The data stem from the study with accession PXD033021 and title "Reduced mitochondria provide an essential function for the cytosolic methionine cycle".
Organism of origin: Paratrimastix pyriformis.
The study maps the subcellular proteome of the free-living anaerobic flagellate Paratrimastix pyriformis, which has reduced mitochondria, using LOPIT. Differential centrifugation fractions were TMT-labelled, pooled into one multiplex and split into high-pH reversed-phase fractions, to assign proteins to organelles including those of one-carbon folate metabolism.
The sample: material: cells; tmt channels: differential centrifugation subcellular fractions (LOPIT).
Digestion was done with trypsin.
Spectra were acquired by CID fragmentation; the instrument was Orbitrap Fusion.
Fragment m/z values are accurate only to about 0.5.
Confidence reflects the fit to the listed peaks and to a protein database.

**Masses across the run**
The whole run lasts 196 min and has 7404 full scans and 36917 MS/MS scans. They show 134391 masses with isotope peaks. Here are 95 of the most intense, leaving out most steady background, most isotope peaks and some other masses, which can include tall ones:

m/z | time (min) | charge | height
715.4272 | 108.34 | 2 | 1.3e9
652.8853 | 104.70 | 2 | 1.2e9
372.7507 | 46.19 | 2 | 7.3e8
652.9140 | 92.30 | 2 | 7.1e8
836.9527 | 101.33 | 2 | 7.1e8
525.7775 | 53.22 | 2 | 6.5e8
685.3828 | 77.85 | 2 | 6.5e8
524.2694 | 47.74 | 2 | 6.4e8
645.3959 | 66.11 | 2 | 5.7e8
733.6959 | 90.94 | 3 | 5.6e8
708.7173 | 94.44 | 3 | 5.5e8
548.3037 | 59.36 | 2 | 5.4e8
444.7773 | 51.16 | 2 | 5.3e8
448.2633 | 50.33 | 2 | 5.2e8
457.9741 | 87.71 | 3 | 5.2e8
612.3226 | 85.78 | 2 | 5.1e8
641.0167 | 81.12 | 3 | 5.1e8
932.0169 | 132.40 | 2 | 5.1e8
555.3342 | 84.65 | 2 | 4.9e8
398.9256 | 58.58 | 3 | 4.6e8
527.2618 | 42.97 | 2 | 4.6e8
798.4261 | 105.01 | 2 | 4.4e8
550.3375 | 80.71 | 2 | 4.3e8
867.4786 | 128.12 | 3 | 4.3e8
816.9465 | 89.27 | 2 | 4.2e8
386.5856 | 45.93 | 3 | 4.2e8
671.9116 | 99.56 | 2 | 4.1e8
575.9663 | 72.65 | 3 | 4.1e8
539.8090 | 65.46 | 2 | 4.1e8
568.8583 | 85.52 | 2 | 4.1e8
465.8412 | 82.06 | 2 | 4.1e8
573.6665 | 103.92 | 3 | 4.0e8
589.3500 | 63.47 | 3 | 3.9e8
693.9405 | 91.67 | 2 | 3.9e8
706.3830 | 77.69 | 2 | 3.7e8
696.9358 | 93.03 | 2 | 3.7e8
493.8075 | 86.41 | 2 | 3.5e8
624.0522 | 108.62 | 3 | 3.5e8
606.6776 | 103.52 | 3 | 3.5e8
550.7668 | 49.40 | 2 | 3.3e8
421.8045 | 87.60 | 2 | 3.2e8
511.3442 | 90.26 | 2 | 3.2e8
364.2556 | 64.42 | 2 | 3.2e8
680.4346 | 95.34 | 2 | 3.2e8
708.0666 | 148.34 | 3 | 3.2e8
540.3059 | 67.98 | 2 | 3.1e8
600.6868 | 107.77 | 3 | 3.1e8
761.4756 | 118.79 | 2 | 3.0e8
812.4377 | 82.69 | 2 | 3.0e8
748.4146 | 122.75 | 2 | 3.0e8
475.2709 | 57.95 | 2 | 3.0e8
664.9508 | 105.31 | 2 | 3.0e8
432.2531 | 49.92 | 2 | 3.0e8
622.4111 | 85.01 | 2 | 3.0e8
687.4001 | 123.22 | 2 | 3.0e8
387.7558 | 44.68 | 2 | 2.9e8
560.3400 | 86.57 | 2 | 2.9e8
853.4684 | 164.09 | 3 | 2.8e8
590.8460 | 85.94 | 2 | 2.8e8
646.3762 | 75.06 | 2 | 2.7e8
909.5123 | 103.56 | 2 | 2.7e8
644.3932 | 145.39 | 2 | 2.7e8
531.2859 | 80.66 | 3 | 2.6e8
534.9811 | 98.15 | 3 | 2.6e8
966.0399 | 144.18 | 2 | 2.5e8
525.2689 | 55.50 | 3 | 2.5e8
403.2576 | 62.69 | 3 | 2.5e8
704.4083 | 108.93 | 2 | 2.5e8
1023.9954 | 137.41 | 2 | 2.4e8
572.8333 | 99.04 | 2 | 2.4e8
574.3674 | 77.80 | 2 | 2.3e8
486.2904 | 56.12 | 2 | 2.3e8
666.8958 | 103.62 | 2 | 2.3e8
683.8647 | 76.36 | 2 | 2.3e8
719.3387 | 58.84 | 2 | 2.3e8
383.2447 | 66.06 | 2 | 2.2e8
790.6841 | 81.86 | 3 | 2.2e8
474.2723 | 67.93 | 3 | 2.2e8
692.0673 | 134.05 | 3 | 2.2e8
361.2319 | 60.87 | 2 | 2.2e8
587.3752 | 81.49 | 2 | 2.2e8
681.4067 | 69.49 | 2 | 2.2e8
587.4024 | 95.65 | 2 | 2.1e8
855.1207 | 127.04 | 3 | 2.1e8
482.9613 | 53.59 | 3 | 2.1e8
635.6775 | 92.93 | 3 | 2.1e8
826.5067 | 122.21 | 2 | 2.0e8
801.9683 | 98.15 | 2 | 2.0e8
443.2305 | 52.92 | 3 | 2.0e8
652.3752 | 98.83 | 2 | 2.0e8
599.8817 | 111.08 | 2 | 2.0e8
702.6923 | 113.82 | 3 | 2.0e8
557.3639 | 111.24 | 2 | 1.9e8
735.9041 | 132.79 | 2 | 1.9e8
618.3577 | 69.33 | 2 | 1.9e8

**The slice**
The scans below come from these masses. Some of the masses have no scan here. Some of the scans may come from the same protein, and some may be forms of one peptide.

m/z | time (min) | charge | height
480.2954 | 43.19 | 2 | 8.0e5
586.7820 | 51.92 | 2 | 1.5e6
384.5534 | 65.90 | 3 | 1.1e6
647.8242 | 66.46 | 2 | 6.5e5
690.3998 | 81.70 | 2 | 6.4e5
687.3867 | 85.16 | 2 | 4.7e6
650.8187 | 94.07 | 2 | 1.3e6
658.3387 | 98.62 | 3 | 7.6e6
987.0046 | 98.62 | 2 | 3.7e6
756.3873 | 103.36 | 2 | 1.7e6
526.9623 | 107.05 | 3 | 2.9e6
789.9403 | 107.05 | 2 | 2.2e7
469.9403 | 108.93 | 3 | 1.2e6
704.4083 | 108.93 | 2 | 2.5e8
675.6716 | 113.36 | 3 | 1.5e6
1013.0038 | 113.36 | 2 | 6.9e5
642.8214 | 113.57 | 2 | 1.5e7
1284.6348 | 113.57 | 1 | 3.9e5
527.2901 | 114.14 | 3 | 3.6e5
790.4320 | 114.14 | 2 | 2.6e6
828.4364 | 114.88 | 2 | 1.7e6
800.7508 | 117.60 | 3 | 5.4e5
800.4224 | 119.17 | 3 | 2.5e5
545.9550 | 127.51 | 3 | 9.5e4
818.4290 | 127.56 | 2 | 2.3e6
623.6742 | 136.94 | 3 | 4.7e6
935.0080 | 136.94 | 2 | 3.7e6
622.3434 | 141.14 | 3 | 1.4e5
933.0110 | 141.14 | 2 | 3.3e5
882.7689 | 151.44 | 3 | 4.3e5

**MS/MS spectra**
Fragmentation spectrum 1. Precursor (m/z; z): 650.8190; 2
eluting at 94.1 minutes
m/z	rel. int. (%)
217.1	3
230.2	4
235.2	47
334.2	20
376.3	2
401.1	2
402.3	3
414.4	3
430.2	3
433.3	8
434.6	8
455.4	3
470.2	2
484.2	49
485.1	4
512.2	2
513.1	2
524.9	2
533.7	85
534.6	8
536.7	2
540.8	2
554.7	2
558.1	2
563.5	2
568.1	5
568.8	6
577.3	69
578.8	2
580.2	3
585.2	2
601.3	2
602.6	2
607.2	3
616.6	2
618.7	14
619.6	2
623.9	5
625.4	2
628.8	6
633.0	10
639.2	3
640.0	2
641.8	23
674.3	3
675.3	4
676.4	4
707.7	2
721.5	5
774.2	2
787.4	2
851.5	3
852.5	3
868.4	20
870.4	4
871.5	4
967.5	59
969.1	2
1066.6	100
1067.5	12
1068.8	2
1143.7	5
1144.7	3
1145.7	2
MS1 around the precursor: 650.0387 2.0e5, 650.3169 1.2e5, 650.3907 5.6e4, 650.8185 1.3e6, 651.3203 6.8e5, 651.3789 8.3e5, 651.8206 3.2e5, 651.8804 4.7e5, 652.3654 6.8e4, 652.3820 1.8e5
Peptide call: (+229.16)-M(+15.99)ETNFVVSE
Confidence: very strong
Protein: Adenylyl cyclase-associated protein (PAPYR_7821, A0ABQ8UH99)
Explained peaks: 235.2 [y2] | 334.2 [y3] | 433.3 [y4] | 607.2 [b3] | 721.5 [b4] | 868.4 [b5] | 967.5 [b6] | 1066.6 [b7] | 217.1 [y2-H2O] | 851.5 [b5-NH3] | 641.8 [precursor-H2O²⁺] | 1067.5 [b7+i]

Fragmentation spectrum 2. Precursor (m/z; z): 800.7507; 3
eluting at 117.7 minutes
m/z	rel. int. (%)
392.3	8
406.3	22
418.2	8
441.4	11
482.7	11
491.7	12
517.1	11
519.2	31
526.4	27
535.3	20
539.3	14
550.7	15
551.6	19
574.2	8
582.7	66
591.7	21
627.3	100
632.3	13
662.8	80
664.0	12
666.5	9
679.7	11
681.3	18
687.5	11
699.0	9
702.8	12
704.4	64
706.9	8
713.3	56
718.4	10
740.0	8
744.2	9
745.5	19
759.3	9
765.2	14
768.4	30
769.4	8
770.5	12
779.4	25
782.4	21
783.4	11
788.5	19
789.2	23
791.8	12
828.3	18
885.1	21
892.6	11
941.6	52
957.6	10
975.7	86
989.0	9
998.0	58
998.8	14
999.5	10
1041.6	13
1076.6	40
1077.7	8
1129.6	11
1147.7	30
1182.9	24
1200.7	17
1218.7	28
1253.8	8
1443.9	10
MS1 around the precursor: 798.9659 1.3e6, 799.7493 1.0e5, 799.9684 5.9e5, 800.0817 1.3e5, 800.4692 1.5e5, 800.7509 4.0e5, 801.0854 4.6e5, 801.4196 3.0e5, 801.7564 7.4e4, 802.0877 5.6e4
Peptide call: (+229.16)-GHDGWVTSLAATN(+0.98)DLIISGSR
Confidence: strong
Protein: Guanine nucleotide-binding protein (PAPYR_234, A0ABQ8UVT2)
Explained peaks: 406.3 [y4] | 519.2 [y5] | 632.3 [y6] | 745.5 [y7] | 975.7 [y9] | 1076.6 [y10] | 1147.7 [y11] | 574.2 [y11²⁺] | 1218.7 [y12] | 666.5 [y13²⁺] | 539.3 [b3] | 782.4 [b5] | 441.4 [b6²⁺] | 535.3 [b8²⁺] | 1182.9 [b9] | 1253.8 [b10] | 627.3 [b10²⁺] | 662.8 [b11²⁺] | 713.3 [b12²⁺] | 885.1 [b15²⁺] | 941.6 [b16²⁺] | 998.0 [b17²⁺] | 957.6 [y9-H2O] | 704.4 [b12-H2O²⁺] | 989.0 [y19²⁺ or b17-H2O²⁺] | 1041.6 [b18²⁺ or a8] | 783.4 [b5+i] | 1077.7 [y10+i]

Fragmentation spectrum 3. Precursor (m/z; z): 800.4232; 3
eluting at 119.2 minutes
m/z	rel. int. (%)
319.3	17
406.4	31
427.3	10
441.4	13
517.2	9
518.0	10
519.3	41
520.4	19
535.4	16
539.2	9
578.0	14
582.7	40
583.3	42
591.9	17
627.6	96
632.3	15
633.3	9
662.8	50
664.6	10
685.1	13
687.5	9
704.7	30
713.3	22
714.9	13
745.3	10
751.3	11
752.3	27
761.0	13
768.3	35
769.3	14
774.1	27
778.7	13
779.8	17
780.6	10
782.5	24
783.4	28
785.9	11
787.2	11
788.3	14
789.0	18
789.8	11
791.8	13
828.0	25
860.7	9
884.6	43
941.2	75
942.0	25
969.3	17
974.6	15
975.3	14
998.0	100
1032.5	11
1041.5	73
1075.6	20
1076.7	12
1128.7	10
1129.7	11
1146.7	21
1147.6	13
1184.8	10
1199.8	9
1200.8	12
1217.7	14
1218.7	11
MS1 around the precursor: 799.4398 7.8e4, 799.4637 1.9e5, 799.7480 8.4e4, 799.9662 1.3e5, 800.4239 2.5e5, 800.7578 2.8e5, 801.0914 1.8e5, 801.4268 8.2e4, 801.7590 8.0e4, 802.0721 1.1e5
Relative to scan 2, this peptide measures about 0.98 Da lighter. Recurring here: scan 2's b8²⁺, b10²⁺, b11²⁺, b15²⁺, b16²⁺, b17²⁺, y4 and y5.
Peptide call: (+229.16)-GHDGWVTSLAATNDLIISGSR
Confidence: very strong
Protein: Guanine nucleotide-binding protein (PAPYR_234, A0ABQ8UVT2)
Explained peaks: 319.3 [y3] | 406.4 [y4] | 519.3 [y5] | 860.7 [y8] | 974.6 [y9] | 1075.6 [y10] | 1146.7 [y11] | 1217.7 [y12] | 782.5 [b5] | 441.4 [b6²⁺] | 535.4 [b8²⁺] | 591.9 [b9²⁺] | 627.6 [b10²⁺] | 662.8 [b11²⁺] | 828.0 [b14²⁺] | 884.6 [b15²⁺] | 941.2 [b16²⁺] | 998.0 [b17²⁺] | 1041.5 [b18²⁺] | 1128.7 [y11-H2O] | 1129.7 [y11-NH3] | 1199.8 [y12-H2O] | 520.4 [y5+i] | 1076.7 [y10+i] | 1147.6 [y11+i] | 1218.7 [y12+i]

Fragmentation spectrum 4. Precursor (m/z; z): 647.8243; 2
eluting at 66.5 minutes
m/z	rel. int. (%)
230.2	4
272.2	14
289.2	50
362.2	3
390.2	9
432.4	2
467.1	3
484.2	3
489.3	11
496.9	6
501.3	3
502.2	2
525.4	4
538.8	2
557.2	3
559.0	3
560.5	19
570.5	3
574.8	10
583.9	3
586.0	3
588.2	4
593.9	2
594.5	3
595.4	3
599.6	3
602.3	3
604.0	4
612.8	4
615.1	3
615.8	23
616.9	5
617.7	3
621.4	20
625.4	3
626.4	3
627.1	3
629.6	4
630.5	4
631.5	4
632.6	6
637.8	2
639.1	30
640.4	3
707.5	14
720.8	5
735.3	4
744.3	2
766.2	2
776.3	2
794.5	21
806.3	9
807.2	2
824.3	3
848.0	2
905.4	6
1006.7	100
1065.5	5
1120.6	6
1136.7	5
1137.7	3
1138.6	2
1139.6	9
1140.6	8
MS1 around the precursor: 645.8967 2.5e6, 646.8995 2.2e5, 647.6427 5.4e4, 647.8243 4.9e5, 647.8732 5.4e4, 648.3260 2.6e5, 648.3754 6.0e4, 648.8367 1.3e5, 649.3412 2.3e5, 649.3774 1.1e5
Peptide call: (+229.16)-C(+57.02)VAFSPDNR
Confidence: very strong
Protein: Guanine nucleotide-binding protein (PAPYR_234, A0ABQ8UVT2)
Explained peaks: 289.2 [y2] | 501.3 [y4] | 588.2 [y5] | 735.3 [y6] | 806.3 [y7] | 905.4 [y8] | 390.2 [b1] | 489.3 [b2] | 560.5 [b3] | 707.5 [b4] | 794.5 [b5] | 1006.7 [b7] | 1120.6 [b8] | 272.2 [y2-NH3] | 484.2 [y4-NH3] | 362.2 [a1] | 639.1 [precursor-H2O²⁺] | 807.2 [y7+i]

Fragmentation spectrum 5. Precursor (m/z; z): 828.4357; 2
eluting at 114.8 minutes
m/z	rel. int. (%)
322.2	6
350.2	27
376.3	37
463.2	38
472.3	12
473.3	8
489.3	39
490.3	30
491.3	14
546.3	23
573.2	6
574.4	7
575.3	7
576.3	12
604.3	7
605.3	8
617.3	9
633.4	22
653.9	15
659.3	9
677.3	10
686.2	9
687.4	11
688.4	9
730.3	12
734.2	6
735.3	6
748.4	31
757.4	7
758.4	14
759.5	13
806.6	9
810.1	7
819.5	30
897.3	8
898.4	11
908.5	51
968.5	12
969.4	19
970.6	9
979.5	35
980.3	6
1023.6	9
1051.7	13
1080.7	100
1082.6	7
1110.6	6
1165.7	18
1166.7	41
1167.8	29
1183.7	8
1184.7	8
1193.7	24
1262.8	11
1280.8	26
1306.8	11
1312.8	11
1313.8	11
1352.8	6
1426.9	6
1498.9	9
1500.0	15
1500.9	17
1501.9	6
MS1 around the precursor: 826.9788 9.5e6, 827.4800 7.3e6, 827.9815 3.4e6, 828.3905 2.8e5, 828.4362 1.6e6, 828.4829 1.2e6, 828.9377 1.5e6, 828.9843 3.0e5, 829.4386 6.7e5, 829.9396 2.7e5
Peptide call: YWLITAC(+57.02)DSGIK(+229.16)
Confidence: very strong
Protein: Guanine nucleotide-binding protein (PAPYR_234, A0ABQ8UVT2)
Explained peaks: 376.3 [y1] | 489.3 [y2] | 546.3 [y3] | 633.4 [y4] | 908.5 [y6] | 979.5 [y7] | 1080.7 [y8] | 1193.7 [y9] | 1306.8 [y10] | 653.9 [y10²⁺] | 350.2 [b2] | 463.2 [b3] | 576.3 [b4] | 677.3 [b5] | 1023.6 [b8] | 1110.6 [b9] | 1280.8 [b11] | 472.3 [y2-NH3] | 659.3 [b5-H2O] | 1262.8 [b11-H2O] | 322.2 [a2] | 1082.6 [a9] | 730.3 [b6-H2O or y5-H2O] | 748.4 [y5 or b6] | 819.5 [precursor-H2O²⁺]

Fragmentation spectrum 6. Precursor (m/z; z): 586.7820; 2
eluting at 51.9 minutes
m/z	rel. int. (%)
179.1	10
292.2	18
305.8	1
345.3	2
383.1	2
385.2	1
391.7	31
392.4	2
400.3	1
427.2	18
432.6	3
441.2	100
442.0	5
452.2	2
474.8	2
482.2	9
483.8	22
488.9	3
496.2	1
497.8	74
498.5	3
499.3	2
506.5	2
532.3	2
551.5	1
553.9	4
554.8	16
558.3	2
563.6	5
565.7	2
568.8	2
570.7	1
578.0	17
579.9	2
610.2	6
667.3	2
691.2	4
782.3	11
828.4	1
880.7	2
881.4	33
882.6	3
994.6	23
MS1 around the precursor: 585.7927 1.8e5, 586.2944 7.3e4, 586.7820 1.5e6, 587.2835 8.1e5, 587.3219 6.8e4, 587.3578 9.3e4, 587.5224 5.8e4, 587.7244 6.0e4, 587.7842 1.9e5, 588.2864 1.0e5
Peptide call: (+229.16)-DHQGDVLC(+57.02)
Confidence: very strong
Protein: Guanine nucleotide-binding protein (PAPYR_234, A0ABQ8UVT2)
Explained peaks: 179.1 [y1] | 292.2 [y2] | 506.5 [y4] | 691.2 [y6] | 345.3 [b1] | 482.2 [b2] | 610.2 [b3] | 782.3 [b5] | 391.7 [b5²⁺] | 881.4 [b6] | 441.2 [b6²⁺] | 994.6 [b7] | 497.8 [b7²⁺] | 578.0 [precursor-H2O²⁺] | 882.6 [b6+i]

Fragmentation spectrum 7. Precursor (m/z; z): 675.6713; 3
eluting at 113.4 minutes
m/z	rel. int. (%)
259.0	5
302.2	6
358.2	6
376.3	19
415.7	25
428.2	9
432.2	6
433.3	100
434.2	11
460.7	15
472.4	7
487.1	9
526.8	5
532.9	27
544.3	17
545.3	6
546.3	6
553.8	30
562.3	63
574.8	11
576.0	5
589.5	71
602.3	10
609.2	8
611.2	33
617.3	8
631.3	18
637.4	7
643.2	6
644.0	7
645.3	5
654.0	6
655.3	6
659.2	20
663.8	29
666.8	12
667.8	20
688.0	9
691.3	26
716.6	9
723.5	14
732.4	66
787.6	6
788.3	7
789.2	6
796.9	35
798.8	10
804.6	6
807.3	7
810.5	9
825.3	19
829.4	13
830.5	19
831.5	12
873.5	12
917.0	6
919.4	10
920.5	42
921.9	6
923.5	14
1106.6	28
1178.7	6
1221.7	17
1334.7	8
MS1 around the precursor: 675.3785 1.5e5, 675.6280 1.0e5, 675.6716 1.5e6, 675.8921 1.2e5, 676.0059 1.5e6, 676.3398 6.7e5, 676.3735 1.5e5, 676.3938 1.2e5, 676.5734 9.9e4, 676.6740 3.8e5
Peptide call: (+229.16)-DTSC(+57.02)NLWDLQ(+0.98)EGK(+229.16)
Confidence: very strong
Protein: Guanine nucleotide-binding protein (PAPYR_234, A0ABQ8UVT2)
Explained peaks: 376.3 [y1] | 433.3 [y2] | 562.3 [y3] | 691.3 [y4] | 804.6 [y5] | 919.4 [y6] | 666.8 [y9²⁺] | 807.3 [b5] | 920.5 [b6] | 1106.6 [b7] | 1221.7 [b8] | 611.2 [b8²⁺] | 1334.7 [b9] | 667.8 [b9²⁺] | 732.4 [b10²⁺] | 796.9 [b11²⁺] | 825.3 [b12²⁺] | 358.2 [y1-H2O] | 428.2 [b2-H2O] | 602.3 [b8-H2O²⁺] | 723.5 [b10-H2O²⁺] | 460.7 [b6²⁺ or y6²⁺] | 544.3 [y3-H2O or y7-H2O²⁺] | 553.8 [b7²⁺ or y7²⁺] | 434.2 [y2+i]

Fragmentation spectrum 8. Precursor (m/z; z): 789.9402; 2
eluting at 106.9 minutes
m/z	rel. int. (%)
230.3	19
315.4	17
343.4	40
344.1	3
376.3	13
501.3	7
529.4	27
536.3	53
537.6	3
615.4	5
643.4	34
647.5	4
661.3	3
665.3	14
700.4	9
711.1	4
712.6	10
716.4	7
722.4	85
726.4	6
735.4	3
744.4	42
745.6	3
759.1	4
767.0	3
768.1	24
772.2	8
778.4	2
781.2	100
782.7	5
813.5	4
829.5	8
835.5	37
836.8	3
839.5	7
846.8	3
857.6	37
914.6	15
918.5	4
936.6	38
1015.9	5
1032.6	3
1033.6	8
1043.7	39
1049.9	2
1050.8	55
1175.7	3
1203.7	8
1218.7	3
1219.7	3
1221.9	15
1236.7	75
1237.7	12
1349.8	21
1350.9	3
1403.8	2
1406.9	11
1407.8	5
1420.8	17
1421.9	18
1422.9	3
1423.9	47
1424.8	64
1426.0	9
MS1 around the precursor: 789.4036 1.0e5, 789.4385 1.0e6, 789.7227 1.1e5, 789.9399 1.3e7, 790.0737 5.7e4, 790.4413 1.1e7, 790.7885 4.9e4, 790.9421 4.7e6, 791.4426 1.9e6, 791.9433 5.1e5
Peptide call: (+229.16)-LWNTLGEC(+57.02)K(+229.16)
Confidence: very strong
Protein: Guanine nucleotide-binding protein (PAPYR_234, A0ABQ8UVT2)
Explained peaks: 376.3 [y1] | 536.3 [y2] | 665.3 [y3] | 722.4 [y4] | 835.5 [y5] | 936.6 [y6] | 1050.8 [y7] | 1236.7 [y8] | 343.4 [b1] | 529.4 [b2] | 643.4 [b3] | 744.4 [b4] | 857.6 [b5] | 914.6 [b6] | 1043.7 [b7] | 1203.7 [b8] | 647.5 [y3-H2O] | 918.5 [y6-H2O] | 1032.6 [y7-H2O] | 1033.6 [y7-NH3] | 1218.7 [y8-H2O] | 1219.7 [y8-NH3] | 726.4 [b4-H2O] | 839.5 [b5-H2O] | 315.4 [a1] | 501.3 [a2] | 615.4 [a3] | 716.4 [a4] | 829.5 [a5] | 1175.7 [a8] | 781.2 [precursor-H2O²⁺] | 745.6 [b4+i] | 1237.7 [y8+i]

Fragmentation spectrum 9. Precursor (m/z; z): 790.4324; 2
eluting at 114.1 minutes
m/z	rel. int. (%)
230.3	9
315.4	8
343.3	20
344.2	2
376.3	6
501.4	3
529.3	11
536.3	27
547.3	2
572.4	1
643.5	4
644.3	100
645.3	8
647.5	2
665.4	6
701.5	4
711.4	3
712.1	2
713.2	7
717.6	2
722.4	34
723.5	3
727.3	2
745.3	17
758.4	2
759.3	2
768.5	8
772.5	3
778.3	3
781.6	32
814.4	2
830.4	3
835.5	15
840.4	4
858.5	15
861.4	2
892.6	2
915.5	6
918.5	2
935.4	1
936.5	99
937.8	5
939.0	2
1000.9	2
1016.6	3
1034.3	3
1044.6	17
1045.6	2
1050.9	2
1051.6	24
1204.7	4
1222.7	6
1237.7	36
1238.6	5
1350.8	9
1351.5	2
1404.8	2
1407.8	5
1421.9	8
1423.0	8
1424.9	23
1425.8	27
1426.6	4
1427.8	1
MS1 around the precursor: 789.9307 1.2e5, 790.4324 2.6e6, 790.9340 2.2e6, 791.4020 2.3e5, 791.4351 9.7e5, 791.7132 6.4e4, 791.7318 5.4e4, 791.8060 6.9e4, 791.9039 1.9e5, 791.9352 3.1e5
Relative to scan 8, this peptide measures about 0.98 Da heavier. Recurring here: that scan's b1, b2, y1, y2, y3, y4, y5 and y6.
Peptide call: (+229.16)-LWN(+0.98)TLGEC(+57.02)K(+229.16)
Confidence: very strong
Protein: Guanine nucleotide-binding protein (PAPYR_234, A0ABQ8UVT2)
Explained peaks: 376.3 [y1] | 536.3 [y2] | 665.4 [y3] | 722.4 [y4] | 835.5 [y5] | 936.5 [y6] | 1051.6 [y7] | 1237.7 [y8] | 343.3 [b1] | 529.3 [b2] | 644.3 [b3] | 745.3 [b4] | 858.5 [b5] | 915.5 [b6] | 1044.6 [b7] | 1204.7 [b8] | 918.5 [y6-H2O] | 727.3 [b4-H2O] | 840.4 [b5-H2O] | 315.4 [a1] | 501.4 [a2] | 830.4 [a5] | 1016.6 [a7] | 781.6 [precursor-H2O²⁺] | 645.3 [b3+i] | 723.5 [y4+i] | 1045.6 [b7+i] | 1238.6 [y8+i]

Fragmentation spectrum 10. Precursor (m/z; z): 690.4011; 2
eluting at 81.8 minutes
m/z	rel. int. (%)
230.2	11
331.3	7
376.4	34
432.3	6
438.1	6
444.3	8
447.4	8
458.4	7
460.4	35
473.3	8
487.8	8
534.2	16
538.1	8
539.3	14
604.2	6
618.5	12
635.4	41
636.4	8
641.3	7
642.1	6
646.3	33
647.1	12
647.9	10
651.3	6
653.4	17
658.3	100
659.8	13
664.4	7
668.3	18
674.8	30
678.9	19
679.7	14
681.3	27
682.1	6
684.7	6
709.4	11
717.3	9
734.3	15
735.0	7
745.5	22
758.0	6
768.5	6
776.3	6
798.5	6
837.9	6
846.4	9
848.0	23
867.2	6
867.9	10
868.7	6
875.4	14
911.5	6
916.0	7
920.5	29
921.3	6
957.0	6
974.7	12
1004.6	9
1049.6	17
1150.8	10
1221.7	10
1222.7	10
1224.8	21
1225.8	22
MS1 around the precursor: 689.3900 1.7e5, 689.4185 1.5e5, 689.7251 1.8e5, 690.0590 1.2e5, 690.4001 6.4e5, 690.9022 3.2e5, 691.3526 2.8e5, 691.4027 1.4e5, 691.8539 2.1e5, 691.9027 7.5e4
Peptide call: (+229.16)-TEWVTSAK(+229.16)
Confidence: very strong
Protein: Guanine nucleotide-binding protein (PAPYR_234, A0ABQ8UVT2)
Explained peaks: 376.4 [y1] | 447.4 [y2] | 534.2 [y3] | 635.4 [y4] | 734.3 [y5] | 920.5 [y6] | 1049.6 [y7] | 331.3 [b1] | 460.4 [b2] | 646.3 [b3] | 745.5 [b4] | 846.4 [b5] | 1004.6 [b7] | 432.3 [a2] | 618.5 [a3 or y4-NH3] | 717.3 [y5-NH3 or a4] | 681.3 [precursor-H2O²⁺] | 636.4 [y4+i] | 921.3 [y6+i]

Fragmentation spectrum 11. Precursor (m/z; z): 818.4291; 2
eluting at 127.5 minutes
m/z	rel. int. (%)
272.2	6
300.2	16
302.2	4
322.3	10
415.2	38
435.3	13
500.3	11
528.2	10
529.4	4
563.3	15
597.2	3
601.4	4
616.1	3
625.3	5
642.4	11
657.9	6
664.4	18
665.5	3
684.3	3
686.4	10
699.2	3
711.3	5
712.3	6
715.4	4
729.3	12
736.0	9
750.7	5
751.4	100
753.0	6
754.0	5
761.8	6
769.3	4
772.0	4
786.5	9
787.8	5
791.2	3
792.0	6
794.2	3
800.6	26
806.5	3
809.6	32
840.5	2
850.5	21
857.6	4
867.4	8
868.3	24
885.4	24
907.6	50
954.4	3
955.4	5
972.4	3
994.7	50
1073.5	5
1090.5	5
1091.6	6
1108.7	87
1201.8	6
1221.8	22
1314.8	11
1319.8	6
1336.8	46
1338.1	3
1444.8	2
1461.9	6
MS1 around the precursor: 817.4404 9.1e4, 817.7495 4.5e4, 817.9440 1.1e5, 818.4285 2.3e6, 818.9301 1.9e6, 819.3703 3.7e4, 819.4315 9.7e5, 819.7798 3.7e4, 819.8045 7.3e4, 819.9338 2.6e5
Peptide call: LWDINSGVSTQLFR
Confidence: very strong
Protein: Guanine nucleotide-binding protein (PAPYR_234, A0ABQ8UVT2)
Explained peaks: 322.3 [y2] | 435.3 [y3] | 563.3 [y4] | 664.4 [y5] | 751.4 [y6] | 850.5 [y7] | 907.6 [y8] | 994.7 [y9] | 1108.7 [y10] | 1221.8 [y11] | 1336.8 [y12] | 300.2 [b2] | 415.2 [b3] | 528.2 [b4] | 642.4 [b5] | 729.3 [b6] | 786.5 [b7] | 885.4 [b8] | 972.4 [b9] | 1073.5 [b10] | 1201.8 [b11] | 1314.8 [b12] | 1461.9 [b13] | 1090.5 [y10-H2O] | 1091.6 [y10-NH3] | 1319.8 [y12-NH3] | 625.3 [b5-NH3] | 711.3 [b6-H2O] | 712.3 [b6-NH3] | 769.3 [b7-NH3] | 867.4 [b8-H2O] | 868.3 [b8-NH3] | 955.4 [b9-NH3] | 1444.8 [b13-NH3] | 272.2 [a2] | 500.3 [a4] | 857.6 [a8] | 809.6 [precursor-H2O²⁺] | 529.4 [b4+i] | 665.5 [y5+i]

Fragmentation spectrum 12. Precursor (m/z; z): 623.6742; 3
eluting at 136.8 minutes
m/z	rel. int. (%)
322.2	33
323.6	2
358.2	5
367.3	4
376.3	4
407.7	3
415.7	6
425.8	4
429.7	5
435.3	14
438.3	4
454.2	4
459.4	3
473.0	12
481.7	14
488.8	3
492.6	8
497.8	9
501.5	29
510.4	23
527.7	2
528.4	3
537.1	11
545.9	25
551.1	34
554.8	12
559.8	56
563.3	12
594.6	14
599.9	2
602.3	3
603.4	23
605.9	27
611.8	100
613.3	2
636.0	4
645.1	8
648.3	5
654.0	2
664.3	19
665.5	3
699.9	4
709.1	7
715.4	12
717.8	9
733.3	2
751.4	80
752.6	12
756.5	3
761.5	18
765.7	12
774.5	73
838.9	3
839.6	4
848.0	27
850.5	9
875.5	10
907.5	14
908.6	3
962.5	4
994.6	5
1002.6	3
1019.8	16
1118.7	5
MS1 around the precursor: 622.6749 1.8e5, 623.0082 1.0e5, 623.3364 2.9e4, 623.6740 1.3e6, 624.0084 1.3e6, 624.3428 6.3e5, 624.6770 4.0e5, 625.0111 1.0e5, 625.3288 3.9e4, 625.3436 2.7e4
Against scan 11, this peptide measures about 233.16 Da heavier. Recurring here: scan 11's y2, y3, y4, y5, y6, y7, y8 and y9. Shifted by that mass: scan 11's b3 to 648.3, b4 to 761.5, b5 to 875.5, b6 to 962.5, b8 to 1118.7.
Peptide call: (+229.16)-LW(+3.99)DINSGVSTQLFR
Confidence: strong
Protein: Guanine nucleotide-binding protein (PAPYR_234, A0ABQ8UVT2)
Explained peaks: 322.2 [y2] | 435.3 [y3] | 563.3 [y4] | 664.3 [y5] | 751.4 [y6] | 376.3 [y6²⁺] | 850.5 [y7] | 425.8 [y7²⁺] | 907.5 [y8] | 994.6 [y9] | 497.8 [y9²⁺] | 554.8 [y10²⁺] | 611.8 [y11²⁺] | 648.3 [b3] | 761.5 [b4] | 875.5 [b5] | 962.5 [b6] | 481.7 [b6²⁺] | 510.4 [b7²⁺] | 1118.7 [b8] | 559.8 [b8²⁺] | 603.4 [b9²⁺] | 654.0 [b10²⁺] | 717.8 [b11²⁺] | 774.5 [b12²⁺] | 848.0 [b13²⁺] | 545.9 [y10-H2O²⁺] | 1002.6 [b7-NH3] | 501.5 [b7-H2O²⁺] | 551.1 [b8-H2O²⁺] | 594.6 [b9-H2O²⁺] | 645.1 [b10-H2O²⁺] | 765.7 [b12-H2O²⁺] | 665.5 [y5+i] | 752.6 [y6+i] | 908.6 [y8+i]

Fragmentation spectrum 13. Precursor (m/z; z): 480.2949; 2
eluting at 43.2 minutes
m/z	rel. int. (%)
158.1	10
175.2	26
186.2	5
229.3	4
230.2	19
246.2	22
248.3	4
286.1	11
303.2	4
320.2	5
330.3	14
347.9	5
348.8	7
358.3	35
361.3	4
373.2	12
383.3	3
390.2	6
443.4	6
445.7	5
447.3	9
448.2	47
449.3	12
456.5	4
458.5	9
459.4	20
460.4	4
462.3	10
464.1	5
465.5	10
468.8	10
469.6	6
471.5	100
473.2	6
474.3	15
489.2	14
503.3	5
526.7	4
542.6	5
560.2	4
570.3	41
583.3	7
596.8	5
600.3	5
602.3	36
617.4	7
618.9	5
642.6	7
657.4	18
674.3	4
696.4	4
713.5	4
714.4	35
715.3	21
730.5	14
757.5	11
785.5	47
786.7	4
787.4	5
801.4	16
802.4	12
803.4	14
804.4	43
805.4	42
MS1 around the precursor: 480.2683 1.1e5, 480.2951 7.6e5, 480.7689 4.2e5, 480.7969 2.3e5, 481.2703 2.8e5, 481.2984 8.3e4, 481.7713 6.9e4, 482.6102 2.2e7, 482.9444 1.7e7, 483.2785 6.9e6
Peptide call: (+229.16)-QIVSGAR
Confidence: very strong
Protein: Guanine nucleotide-binding protein (PAPYR_234, A0ABQ8UVT2)
Explained peaks: 175.2 [y1] | 246.2 [y2] | 303.2 [y3] | 390.2 [y4] | 489.2 [y5] | 602.3 [y6] | 358.3 [b1] | 570.3 [b3] | 657.4 [b4] | 714.4 [b5] | 785.5 [b6] | 158.1 [y1-NH3] | 286.1 [y3-NH3] | 373.2 [y4-NH3] | 696.4 [b5-H2O] | 330.3 [a1] | 443.4 [a2] | 757.5 [a6] | 471.5 [precursor-H2O²⁺] | 715.3 [b5+i]

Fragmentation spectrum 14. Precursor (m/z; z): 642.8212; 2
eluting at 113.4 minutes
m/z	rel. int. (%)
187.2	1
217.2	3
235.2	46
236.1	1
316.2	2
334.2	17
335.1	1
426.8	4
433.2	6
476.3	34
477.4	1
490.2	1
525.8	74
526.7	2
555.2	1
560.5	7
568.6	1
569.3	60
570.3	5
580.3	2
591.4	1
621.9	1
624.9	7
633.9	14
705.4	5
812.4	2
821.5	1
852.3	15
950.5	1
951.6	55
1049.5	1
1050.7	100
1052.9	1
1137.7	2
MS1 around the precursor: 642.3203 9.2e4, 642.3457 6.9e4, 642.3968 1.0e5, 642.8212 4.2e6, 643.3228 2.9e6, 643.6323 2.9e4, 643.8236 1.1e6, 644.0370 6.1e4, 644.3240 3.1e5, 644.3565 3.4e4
Compared with scan 1, the neutral mass is about 16.00 Da lighter. Recurring here: scan 1's y2, y3 and y4. Moved by the same mass: scan 1's b4 to 705.4, b5 to 852.3, b6 to 951.6, b7 to 1050.7.
Peptide call: (+229.16)-METNFVVSE
Confidence: very strong
Protein: Adenylyl cyclase-associated protein (PAPYR_7821, A0ABQ8UH99)
Explained peaks: 235.2 [y2] | 334.2 [y3] | 433.2 [y4] | 580.3 [y5] | 705.4 [b4] | 852.3 [b5] | 951.6 [b6] | 1050.7 [b7] | 1137.7 [b8] | 217.2 [y2-H2O] | 316.2 [y3-H2O] | 633.9 [precursor-H2O²⁺]

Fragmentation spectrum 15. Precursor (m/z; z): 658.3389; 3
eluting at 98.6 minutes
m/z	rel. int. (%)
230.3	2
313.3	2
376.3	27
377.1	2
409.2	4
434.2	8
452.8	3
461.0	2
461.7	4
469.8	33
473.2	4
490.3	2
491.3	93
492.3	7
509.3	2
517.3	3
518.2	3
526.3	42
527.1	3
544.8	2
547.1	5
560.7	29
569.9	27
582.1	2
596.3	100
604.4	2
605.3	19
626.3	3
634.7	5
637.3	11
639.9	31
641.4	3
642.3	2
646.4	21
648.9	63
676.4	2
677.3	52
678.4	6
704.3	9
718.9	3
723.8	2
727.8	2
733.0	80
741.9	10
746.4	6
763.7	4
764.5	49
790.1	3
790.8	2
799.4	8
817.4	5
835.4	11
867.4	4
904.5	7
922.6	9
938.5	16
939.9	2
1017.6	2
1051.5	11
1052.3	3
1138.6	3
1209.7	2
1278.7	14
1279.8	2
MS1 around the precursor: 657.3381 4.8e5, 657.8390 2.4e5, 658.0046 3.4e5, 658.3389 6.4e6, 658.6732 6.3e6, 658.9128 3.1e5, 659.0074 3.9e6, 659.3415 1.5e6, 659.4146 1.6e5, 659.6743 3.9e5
Peptide call: (+229.16)-SSDGQYALSASWDK(+229.16)
Confidence: very strong
Protein: Guanine nucleotide-binding protein (PAPYR_234, A0ABQ8UVT2)
Explained peaks: 376.3 [y1] | 491.3 [y2] | 677.3 [y3] | 764.5 [y4] | 835.4 [y5] | 922.6 [y6] | 727.8 [y11²⁺] | 704.3 [b5] | 867.4 [b6] | 434.2 [b6²⁺] | 938.5 [b7] | 469.8 [b7²⁺] | 1051.5 [b8] | 526.3 [b8²⁺] | 1138.6 [b9] | 569.9 [b9²⁺] | 1209.7 [b10] | 605.3 [b10²⁺] | 648.9 [b11²⁺] | 741.9 [b12²⁺] | 799.4 [b13²⁺] | 473.2 [y2-H2O] | 746.4 [y4-H2O] | 817.4 [y5-H2O] | 904.5 [y6-H2O] | 1017.6 [y7-H2O] | 509.3 [y7-H2O²⁺] | 626.3 [y9-H2O²⁺] | 718.9 [y11-H2O²⁺] | 517.3 [b8-H2O²⁺] | 560.7 [b9-H2O²⁺] | 596.3 [b10-H2O²⁺] | 1278.7 [b11-H2O] | 639.9 [b11-H2O²⁺] | 733.0 [b12-H2O²⁺] | 377.1 [y1+i] | 492.3 [y2+i] | 678.4 [y3+i] | 1052.3 [b8+i] | 1279.8 [b11-H2O+i]

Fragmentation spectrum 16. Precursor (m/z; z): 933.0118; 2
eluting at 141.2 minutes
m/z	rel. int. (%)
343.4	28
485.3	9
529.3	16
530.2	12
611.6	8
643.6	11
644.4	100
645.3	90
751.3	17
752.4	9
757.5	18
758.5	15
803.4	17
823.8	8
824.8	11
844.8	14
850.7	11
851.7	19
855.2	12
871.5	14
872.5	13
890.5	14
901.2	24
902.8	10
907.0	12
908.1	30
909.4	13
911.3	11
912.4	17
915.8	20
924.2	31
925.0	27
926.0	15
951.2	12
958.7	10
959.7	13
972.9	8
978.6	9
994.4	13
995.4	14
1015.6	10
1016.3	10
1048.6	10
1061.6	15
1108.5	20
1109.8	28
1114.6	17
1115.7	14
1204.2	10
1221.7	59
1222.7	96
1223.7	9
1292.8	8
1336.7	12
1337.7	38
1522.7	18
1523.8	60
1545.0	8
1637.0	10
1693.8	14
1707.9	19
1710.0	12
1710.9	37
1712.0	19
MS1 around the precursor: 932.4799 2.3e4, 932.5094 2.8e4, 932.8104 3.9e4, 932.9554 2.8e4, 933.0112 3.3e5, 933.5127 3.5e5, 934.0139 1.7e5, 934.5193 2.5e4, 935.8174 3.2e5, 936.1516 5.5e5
Against scan 11, this peptide measures about 229.17 Da heavier. Recurring here: scan 11's y6, y9, y10, y11 and y12. Shifted by that mass: that scan's b2 to 529.3, b3 to 644.4, b4 to 757.5, b5 to 871.5, b7 to 1015.6.
Peptide call: (+229.16)-LWDINSGVSTQLFR
Confidence: very strong
Protein: Guanine nucleotide-binding protein (PAPYR_234, A0ABQ8UVT2)
Explained peaks: 751.3 [y6] | 994.4 [y9] | 1108.5 [y10] | 1221.7 [y11] | 611.6 [y11²⁺] | 1336.7 [y12] | 1522.7 [y13] | 343.4 [b1] | 529.3 [b2] | 644.4 [b3] | 757.5 [b4] | 871.5 [b5] | 1015.6 [b7] | 1114.6 [b8] | 890.5 [y8-NH3] | 924.2 [precursor-H2O²⁺] | 752.4 [y6+i] | 1115.7 [b8+i]

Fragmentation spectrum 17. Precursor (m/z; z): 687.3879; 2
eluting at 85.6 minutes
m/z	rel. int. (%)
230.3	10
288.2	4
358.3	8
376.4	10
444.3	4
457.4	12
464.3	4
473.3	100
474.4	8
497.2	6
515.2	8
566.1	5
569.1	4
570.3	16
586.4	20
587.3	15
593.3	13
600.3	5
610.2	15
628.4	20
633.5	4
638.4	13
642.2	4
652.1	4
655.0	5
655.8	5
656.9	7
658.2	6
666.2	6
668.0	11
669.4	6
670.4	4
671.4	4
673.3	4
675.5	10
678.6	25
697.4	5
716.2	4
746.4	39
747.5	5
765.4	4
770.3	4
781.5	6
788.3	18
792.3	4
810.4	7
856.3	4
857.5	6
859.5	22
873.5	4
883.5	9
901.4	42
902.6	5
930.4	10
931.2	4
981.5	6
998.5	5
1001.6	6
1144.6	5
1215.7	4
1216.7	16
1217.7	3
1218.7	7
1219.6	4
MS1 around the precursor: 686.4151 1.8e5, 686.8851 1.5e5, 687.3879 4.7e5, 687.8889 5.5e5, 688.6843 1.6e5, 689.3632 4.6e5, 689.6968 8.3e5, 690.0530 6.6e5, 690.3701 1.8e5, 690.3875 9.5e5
Peptide call: TEAAAALC(+57.02)IPK(+229.16)
Confidence: very strong
Protein: Guanine nucleotide-binding protein (PAPYR_234, A0ABQ8UVT2)
Explained peaks: 376.4 [y1] | 473.3 [y2] | 586.4 [y3] | 746.4 [y4] | 859.5 [y5] | 930.4 [y6] | 1001.6 [y7] | 444.3 [b5] | 515.2 [b6] | 628.4 [b7] | 788.3 [b8] | 901.4 [b9] | 998.5 [b10] | 358.3 [y1-H2O] | 497.2 [b6-H2O] | 610.2 [b7-H2O] | 770.3 [b8-H2O] | 883.5 [b9-H2O] | 600.3 [a7] | 873.5 [a9] | 678.6 [precursor-H2O²⁺] | 474.4 [y2+i] | 747.5 [y4+i] | 902.6 [b9+i]

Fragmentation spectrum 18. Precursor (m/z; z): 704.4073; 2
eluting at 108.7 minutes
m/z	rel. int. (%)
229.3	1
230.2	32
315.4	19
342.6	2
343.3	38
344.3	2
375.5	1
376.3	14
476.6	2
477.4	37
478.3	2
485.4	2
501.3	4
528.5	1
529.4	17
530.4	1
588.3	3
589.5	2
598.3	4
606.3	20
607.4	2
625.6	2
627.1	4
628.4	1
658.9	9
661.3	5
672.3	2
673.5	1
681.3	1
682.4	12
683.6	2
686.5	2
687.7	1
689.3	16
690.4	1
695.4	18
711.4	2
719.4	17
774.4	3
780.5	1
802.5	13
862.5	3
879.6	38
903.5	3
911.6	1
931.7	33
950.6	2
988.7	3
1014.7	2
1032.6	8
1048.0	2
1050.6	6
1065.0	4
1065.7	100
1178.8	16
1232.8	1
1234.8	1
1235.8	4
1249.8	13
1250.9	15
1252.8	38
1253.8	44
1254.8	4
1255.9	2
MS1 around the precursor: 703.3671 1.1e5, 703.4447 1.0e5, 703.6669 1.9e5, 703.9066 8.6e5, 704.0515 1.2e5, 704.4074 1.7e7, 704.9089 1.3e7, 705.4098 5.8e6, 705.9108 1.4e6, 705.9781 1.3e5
Peptide call: (+229.16)-IWC(+57.02)LETK(+229.16)
Confidence: very strong
Protein: Guanine nucleotide-binding protein (PAPYR_234, A0ABQ8UVT2)
Explained peaks: 376.3 [y1] | 477.4 [y2] | 606.3 [y3] | 719.4 [y4] | 879.6 [y5] | 1065.7 [y6] | 343.3 [b1] | 529.4 [b2] | 689.3 [b3] | 802.5 [b4] | 931.7 [b5] | 1032.6 [b6] | 588.3 [y3-H2O] | 862.5 [y5-NH3] | 315.4 [a1] | 501.3 [a2] | 661.3 [a3] | 774.4 [a4] | 903.5 [a5] | 695.4 [precursor-H2O²⁺] | 478.3 [y2+i] | 530.4 [b2+i] | 607.4 [y3+i] | 690.4 [b3+i]

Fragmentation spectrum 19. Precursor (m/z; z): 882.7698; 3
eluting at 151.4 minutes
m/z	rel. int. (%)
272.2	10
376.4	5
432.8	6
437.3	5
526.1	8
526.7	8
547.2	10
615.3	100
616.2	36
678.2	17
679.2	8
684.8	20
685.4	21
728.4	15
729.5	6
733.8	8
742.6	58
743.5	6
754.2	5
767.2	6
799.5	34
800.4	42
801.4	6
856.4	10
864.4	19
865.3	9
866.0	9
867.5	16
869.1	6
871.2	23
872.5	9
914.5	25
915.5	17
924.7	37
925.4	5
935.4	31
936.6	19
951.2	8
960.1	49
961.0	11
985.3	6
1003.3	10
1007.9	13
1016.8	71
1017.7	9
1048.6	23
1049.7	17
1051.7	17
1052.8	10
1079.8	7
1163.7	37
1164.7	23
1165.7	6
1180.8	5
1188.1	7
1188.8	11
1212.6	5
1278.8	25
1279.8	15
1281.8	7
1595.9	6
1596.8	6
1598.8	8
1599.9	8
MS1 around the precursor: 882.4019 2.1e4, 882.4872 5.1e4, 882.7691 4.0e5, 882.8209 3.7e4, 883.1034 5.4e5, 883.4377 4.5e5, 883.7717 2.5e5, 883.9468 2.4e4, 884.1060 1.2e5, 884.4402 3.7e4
Peptide call: (+229.16)-SVMMWALN(+0.98)DSTEHDALPFVPR
Confidence: very strong
Protein: Guanine nucleotide-binding protein (PAPYR_234, A0ABQ8UVT2)
Explained peaks: 272.2 [y2] | 615.3 [y5] | 728.4 [y6] | 799.5 [y7] | 914.5 [y8] | 1051.7 [y9] | 1180.8 [y10] | 1281.8 [y11] | 684.8 [y12²⁺] | 742.6 [y13²⁺] | 1598.8 [y14] | 856.4 [y15²⁺] | 985.3 [y17²⁺] | 547.2 [b3] | 678.2 [b4] | 864.4 [b5] | 432.8 [b5²⁺] | 935.4 [b6] | 1048.6 [b7] | 1163.7 [b8] | 1278.8 [b9] | 1595.9 [b12] | 924.7 [b14²⁺] | 960.1 [b15²⁺] | 1016.8 [b16²⁺] | 1188.1 [b19²⁺] | 1007.9 [b16-H2O²⁺ or b16-NH3²⁺] | 616.2 [y5+i] | 679.2 [b4+i] | 729.5 [y6+i] | 865.3 [b5+i] | 915.5 [y8+i] | 936.6 [b6+i] | 1049.7 [b7+i] | 1052.8 [y9+i] | 1164.7 [b8+i] | 1279.8 [b9+i] | 1596.8 [b12+i] | 1599.9 [y14+i]

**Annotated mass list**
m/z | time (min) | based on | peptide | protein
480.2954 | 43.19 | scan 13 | (+229.16)-QIVSGAR | Guanine nucleotide-binding protein (A0ABQ8UVT2)
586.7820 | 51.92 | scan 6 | (+229.16)-DHQGDVLC(+57.02) | Guanine nucleotide-binding protein (A0ABQ8UVT2)
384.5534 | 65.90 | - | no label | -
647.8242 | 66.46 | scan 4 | (+229.16)-C(+57.02)VAFSPDNR | Guanine nucleotide-binding protein (A0ABQ8UVT2)
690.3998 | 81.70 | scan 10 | (+229.16)-TEWVTSAK(+229.16) | Guanine nucleotide-binding protein (A0ABQ8UVT2)
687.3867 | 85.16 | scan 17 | TEAAAALC(+57.02)IPK(+229.16) | Guanine nucleotide-binding protein (A0ABQ8UVT2)
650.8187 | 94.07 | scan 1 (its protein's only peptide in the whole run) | (+229.16)-M(+15.99)ETNFVVSE | Adenylyl cyclase-associated protein (A0ABQ8UH99) (rests on one peptide)
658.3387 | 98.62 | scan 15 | (+229.16)-SSDGQYALSASWDK(+229.16) | Guanine nucleotide-binding protein (A0ABQ8UVT2)
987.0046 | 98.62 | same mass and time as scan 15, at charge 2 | (+229.16)-SSDGQYALSASWDK(+229.16) | Guanine nucleotide-binding protein (A0ABQ8UVT2)
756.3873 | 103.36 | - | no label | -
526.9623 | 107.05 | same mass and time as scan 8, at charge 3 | (+229.16)-LWNTLGEC(+57.02)K(+229.16) | Guanine nucleotide-binding protein (A0ABQ8UVT2)
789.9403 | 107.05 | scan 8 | (+229.16)-LWNTLGEC(+57.02)K(+229.16) | Guanine nucleotide-binding protein (A0ABQ8UVT2)
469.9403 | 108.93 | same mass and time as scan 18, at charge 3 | (+229.16)-IWC(+57.02)LETK(+229.16) | Guanine nucleotide-binding protein (A0ABQ8UVT2)
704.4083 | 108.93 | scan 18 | (+229.16)-IWC(+57.02)LETK(+229.16) | Guanine nucleotide-binding protein (A0ABQ8UVT2)
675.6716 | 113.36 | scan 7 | (+229.16)-DTSC(+57.02)NLWDLQ(+0.98)EGK(+229.16) | Guanine nucleotide-binding protein (A0ABQ8UVT2)
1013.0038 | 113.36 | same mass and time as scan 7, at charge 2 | (+229.16)-DTSC(+57.02)NLWDLQ(+0.98)EGK(+229.16) | Guanine nucleotide-binding protein (A0ABQ8UVT2)
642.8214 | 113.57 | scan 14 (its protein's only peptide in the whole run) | (+229.16)-METNFVVSE | Adenylyl cyclase-associated protein (A0ABQ8UH99) (rests on one peptide)
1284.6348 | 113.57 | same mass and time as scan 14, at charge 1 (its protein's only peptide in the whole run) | (+229.16)-METNFVVSE | Adenylyl cyclase-associated protein (A0ABQ8UH99) (rests on one peptide)
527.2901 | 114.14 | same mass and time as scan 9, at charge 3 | (+229.16)-LWN(+0.98)TLGEC(+57.02)K(+229.16) | Guanine nucleotide-binding protein (A0ABQ8UVT2)
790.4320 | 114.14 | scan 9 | (+229.16)-LWN(+0.98)TLGEC(+57.02)K(+229.16) | Guanine nucleotide-binding protein (A0ABQ8UVT2)
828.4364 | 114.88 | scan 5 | YWLITAC(+57.02)DSGIK(+229.16) | Guanine nucleotide-binding protein (A0ABQ8UVT2)
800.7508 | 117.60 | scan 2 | (+229.16)-GHDGWVTSLAATN(+0.98)DLIISGSR | Guanine nucleotide-binding protein (A0ABQ8UVT2)
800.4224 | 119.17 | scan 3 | (+229.16)-GHDGWVTSLAATNDLIISGSR | Guanine nucleotide-binding protein (A0ABQ8UVT2)
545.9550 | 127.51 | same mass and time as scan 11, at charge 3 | LWDINSGVSTQLFR | Guanine nucleotide-binding protein (A0ABQ8UVT2)
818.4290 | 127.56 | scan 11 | LWDINSGVSTQLFR | Guanine nucleotide-binding protein (A0ABQ8UVT2)
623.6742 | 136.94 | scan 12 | (+229.16)-LW(+3.99)DINSGVSTQLFR | Guanine nucleotide-binding protein (A0ABQ8UVT2)
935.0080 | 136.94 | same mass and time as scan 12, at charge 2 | (+229.16)-LW(+3.99)DINSGVSTQLFR | Guanine nucleotide-binding protein (A0ABQ8UVT2)
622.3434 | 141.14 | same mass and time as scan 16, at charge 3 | (+229.16)-LWDINSGVSTQLFR | Guanine nucleotide-binding protein (A0ABQ8UVT2)
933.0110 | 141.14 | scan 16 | (+229.16)-LWDINSGVSTQLFR | Guanine nucleotide-binding protein (A0ABQ8UVT2)
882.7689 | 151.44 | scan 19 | (+229.16)-SVMMWALN(+0.98)DSTEHDALPFVPR | Guanine nucleotide-binding protein (A0ABQ8UVT2)

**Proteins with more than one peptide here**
- Scans 2, 3, 4, 5, 6, 7, 8, 9, 10, 11, 12, 13, 15, 16, 17, 18 and 19: 13 peptides of Guanine nucleotide-binding protein (PAPYR_234, A0ABQ8UVT2). These scans cover residues 4-14, 19-39, 42-62, 78-91, 95-131, 137-145, 152-159, 217-229 and 250-268 of its 321 residues.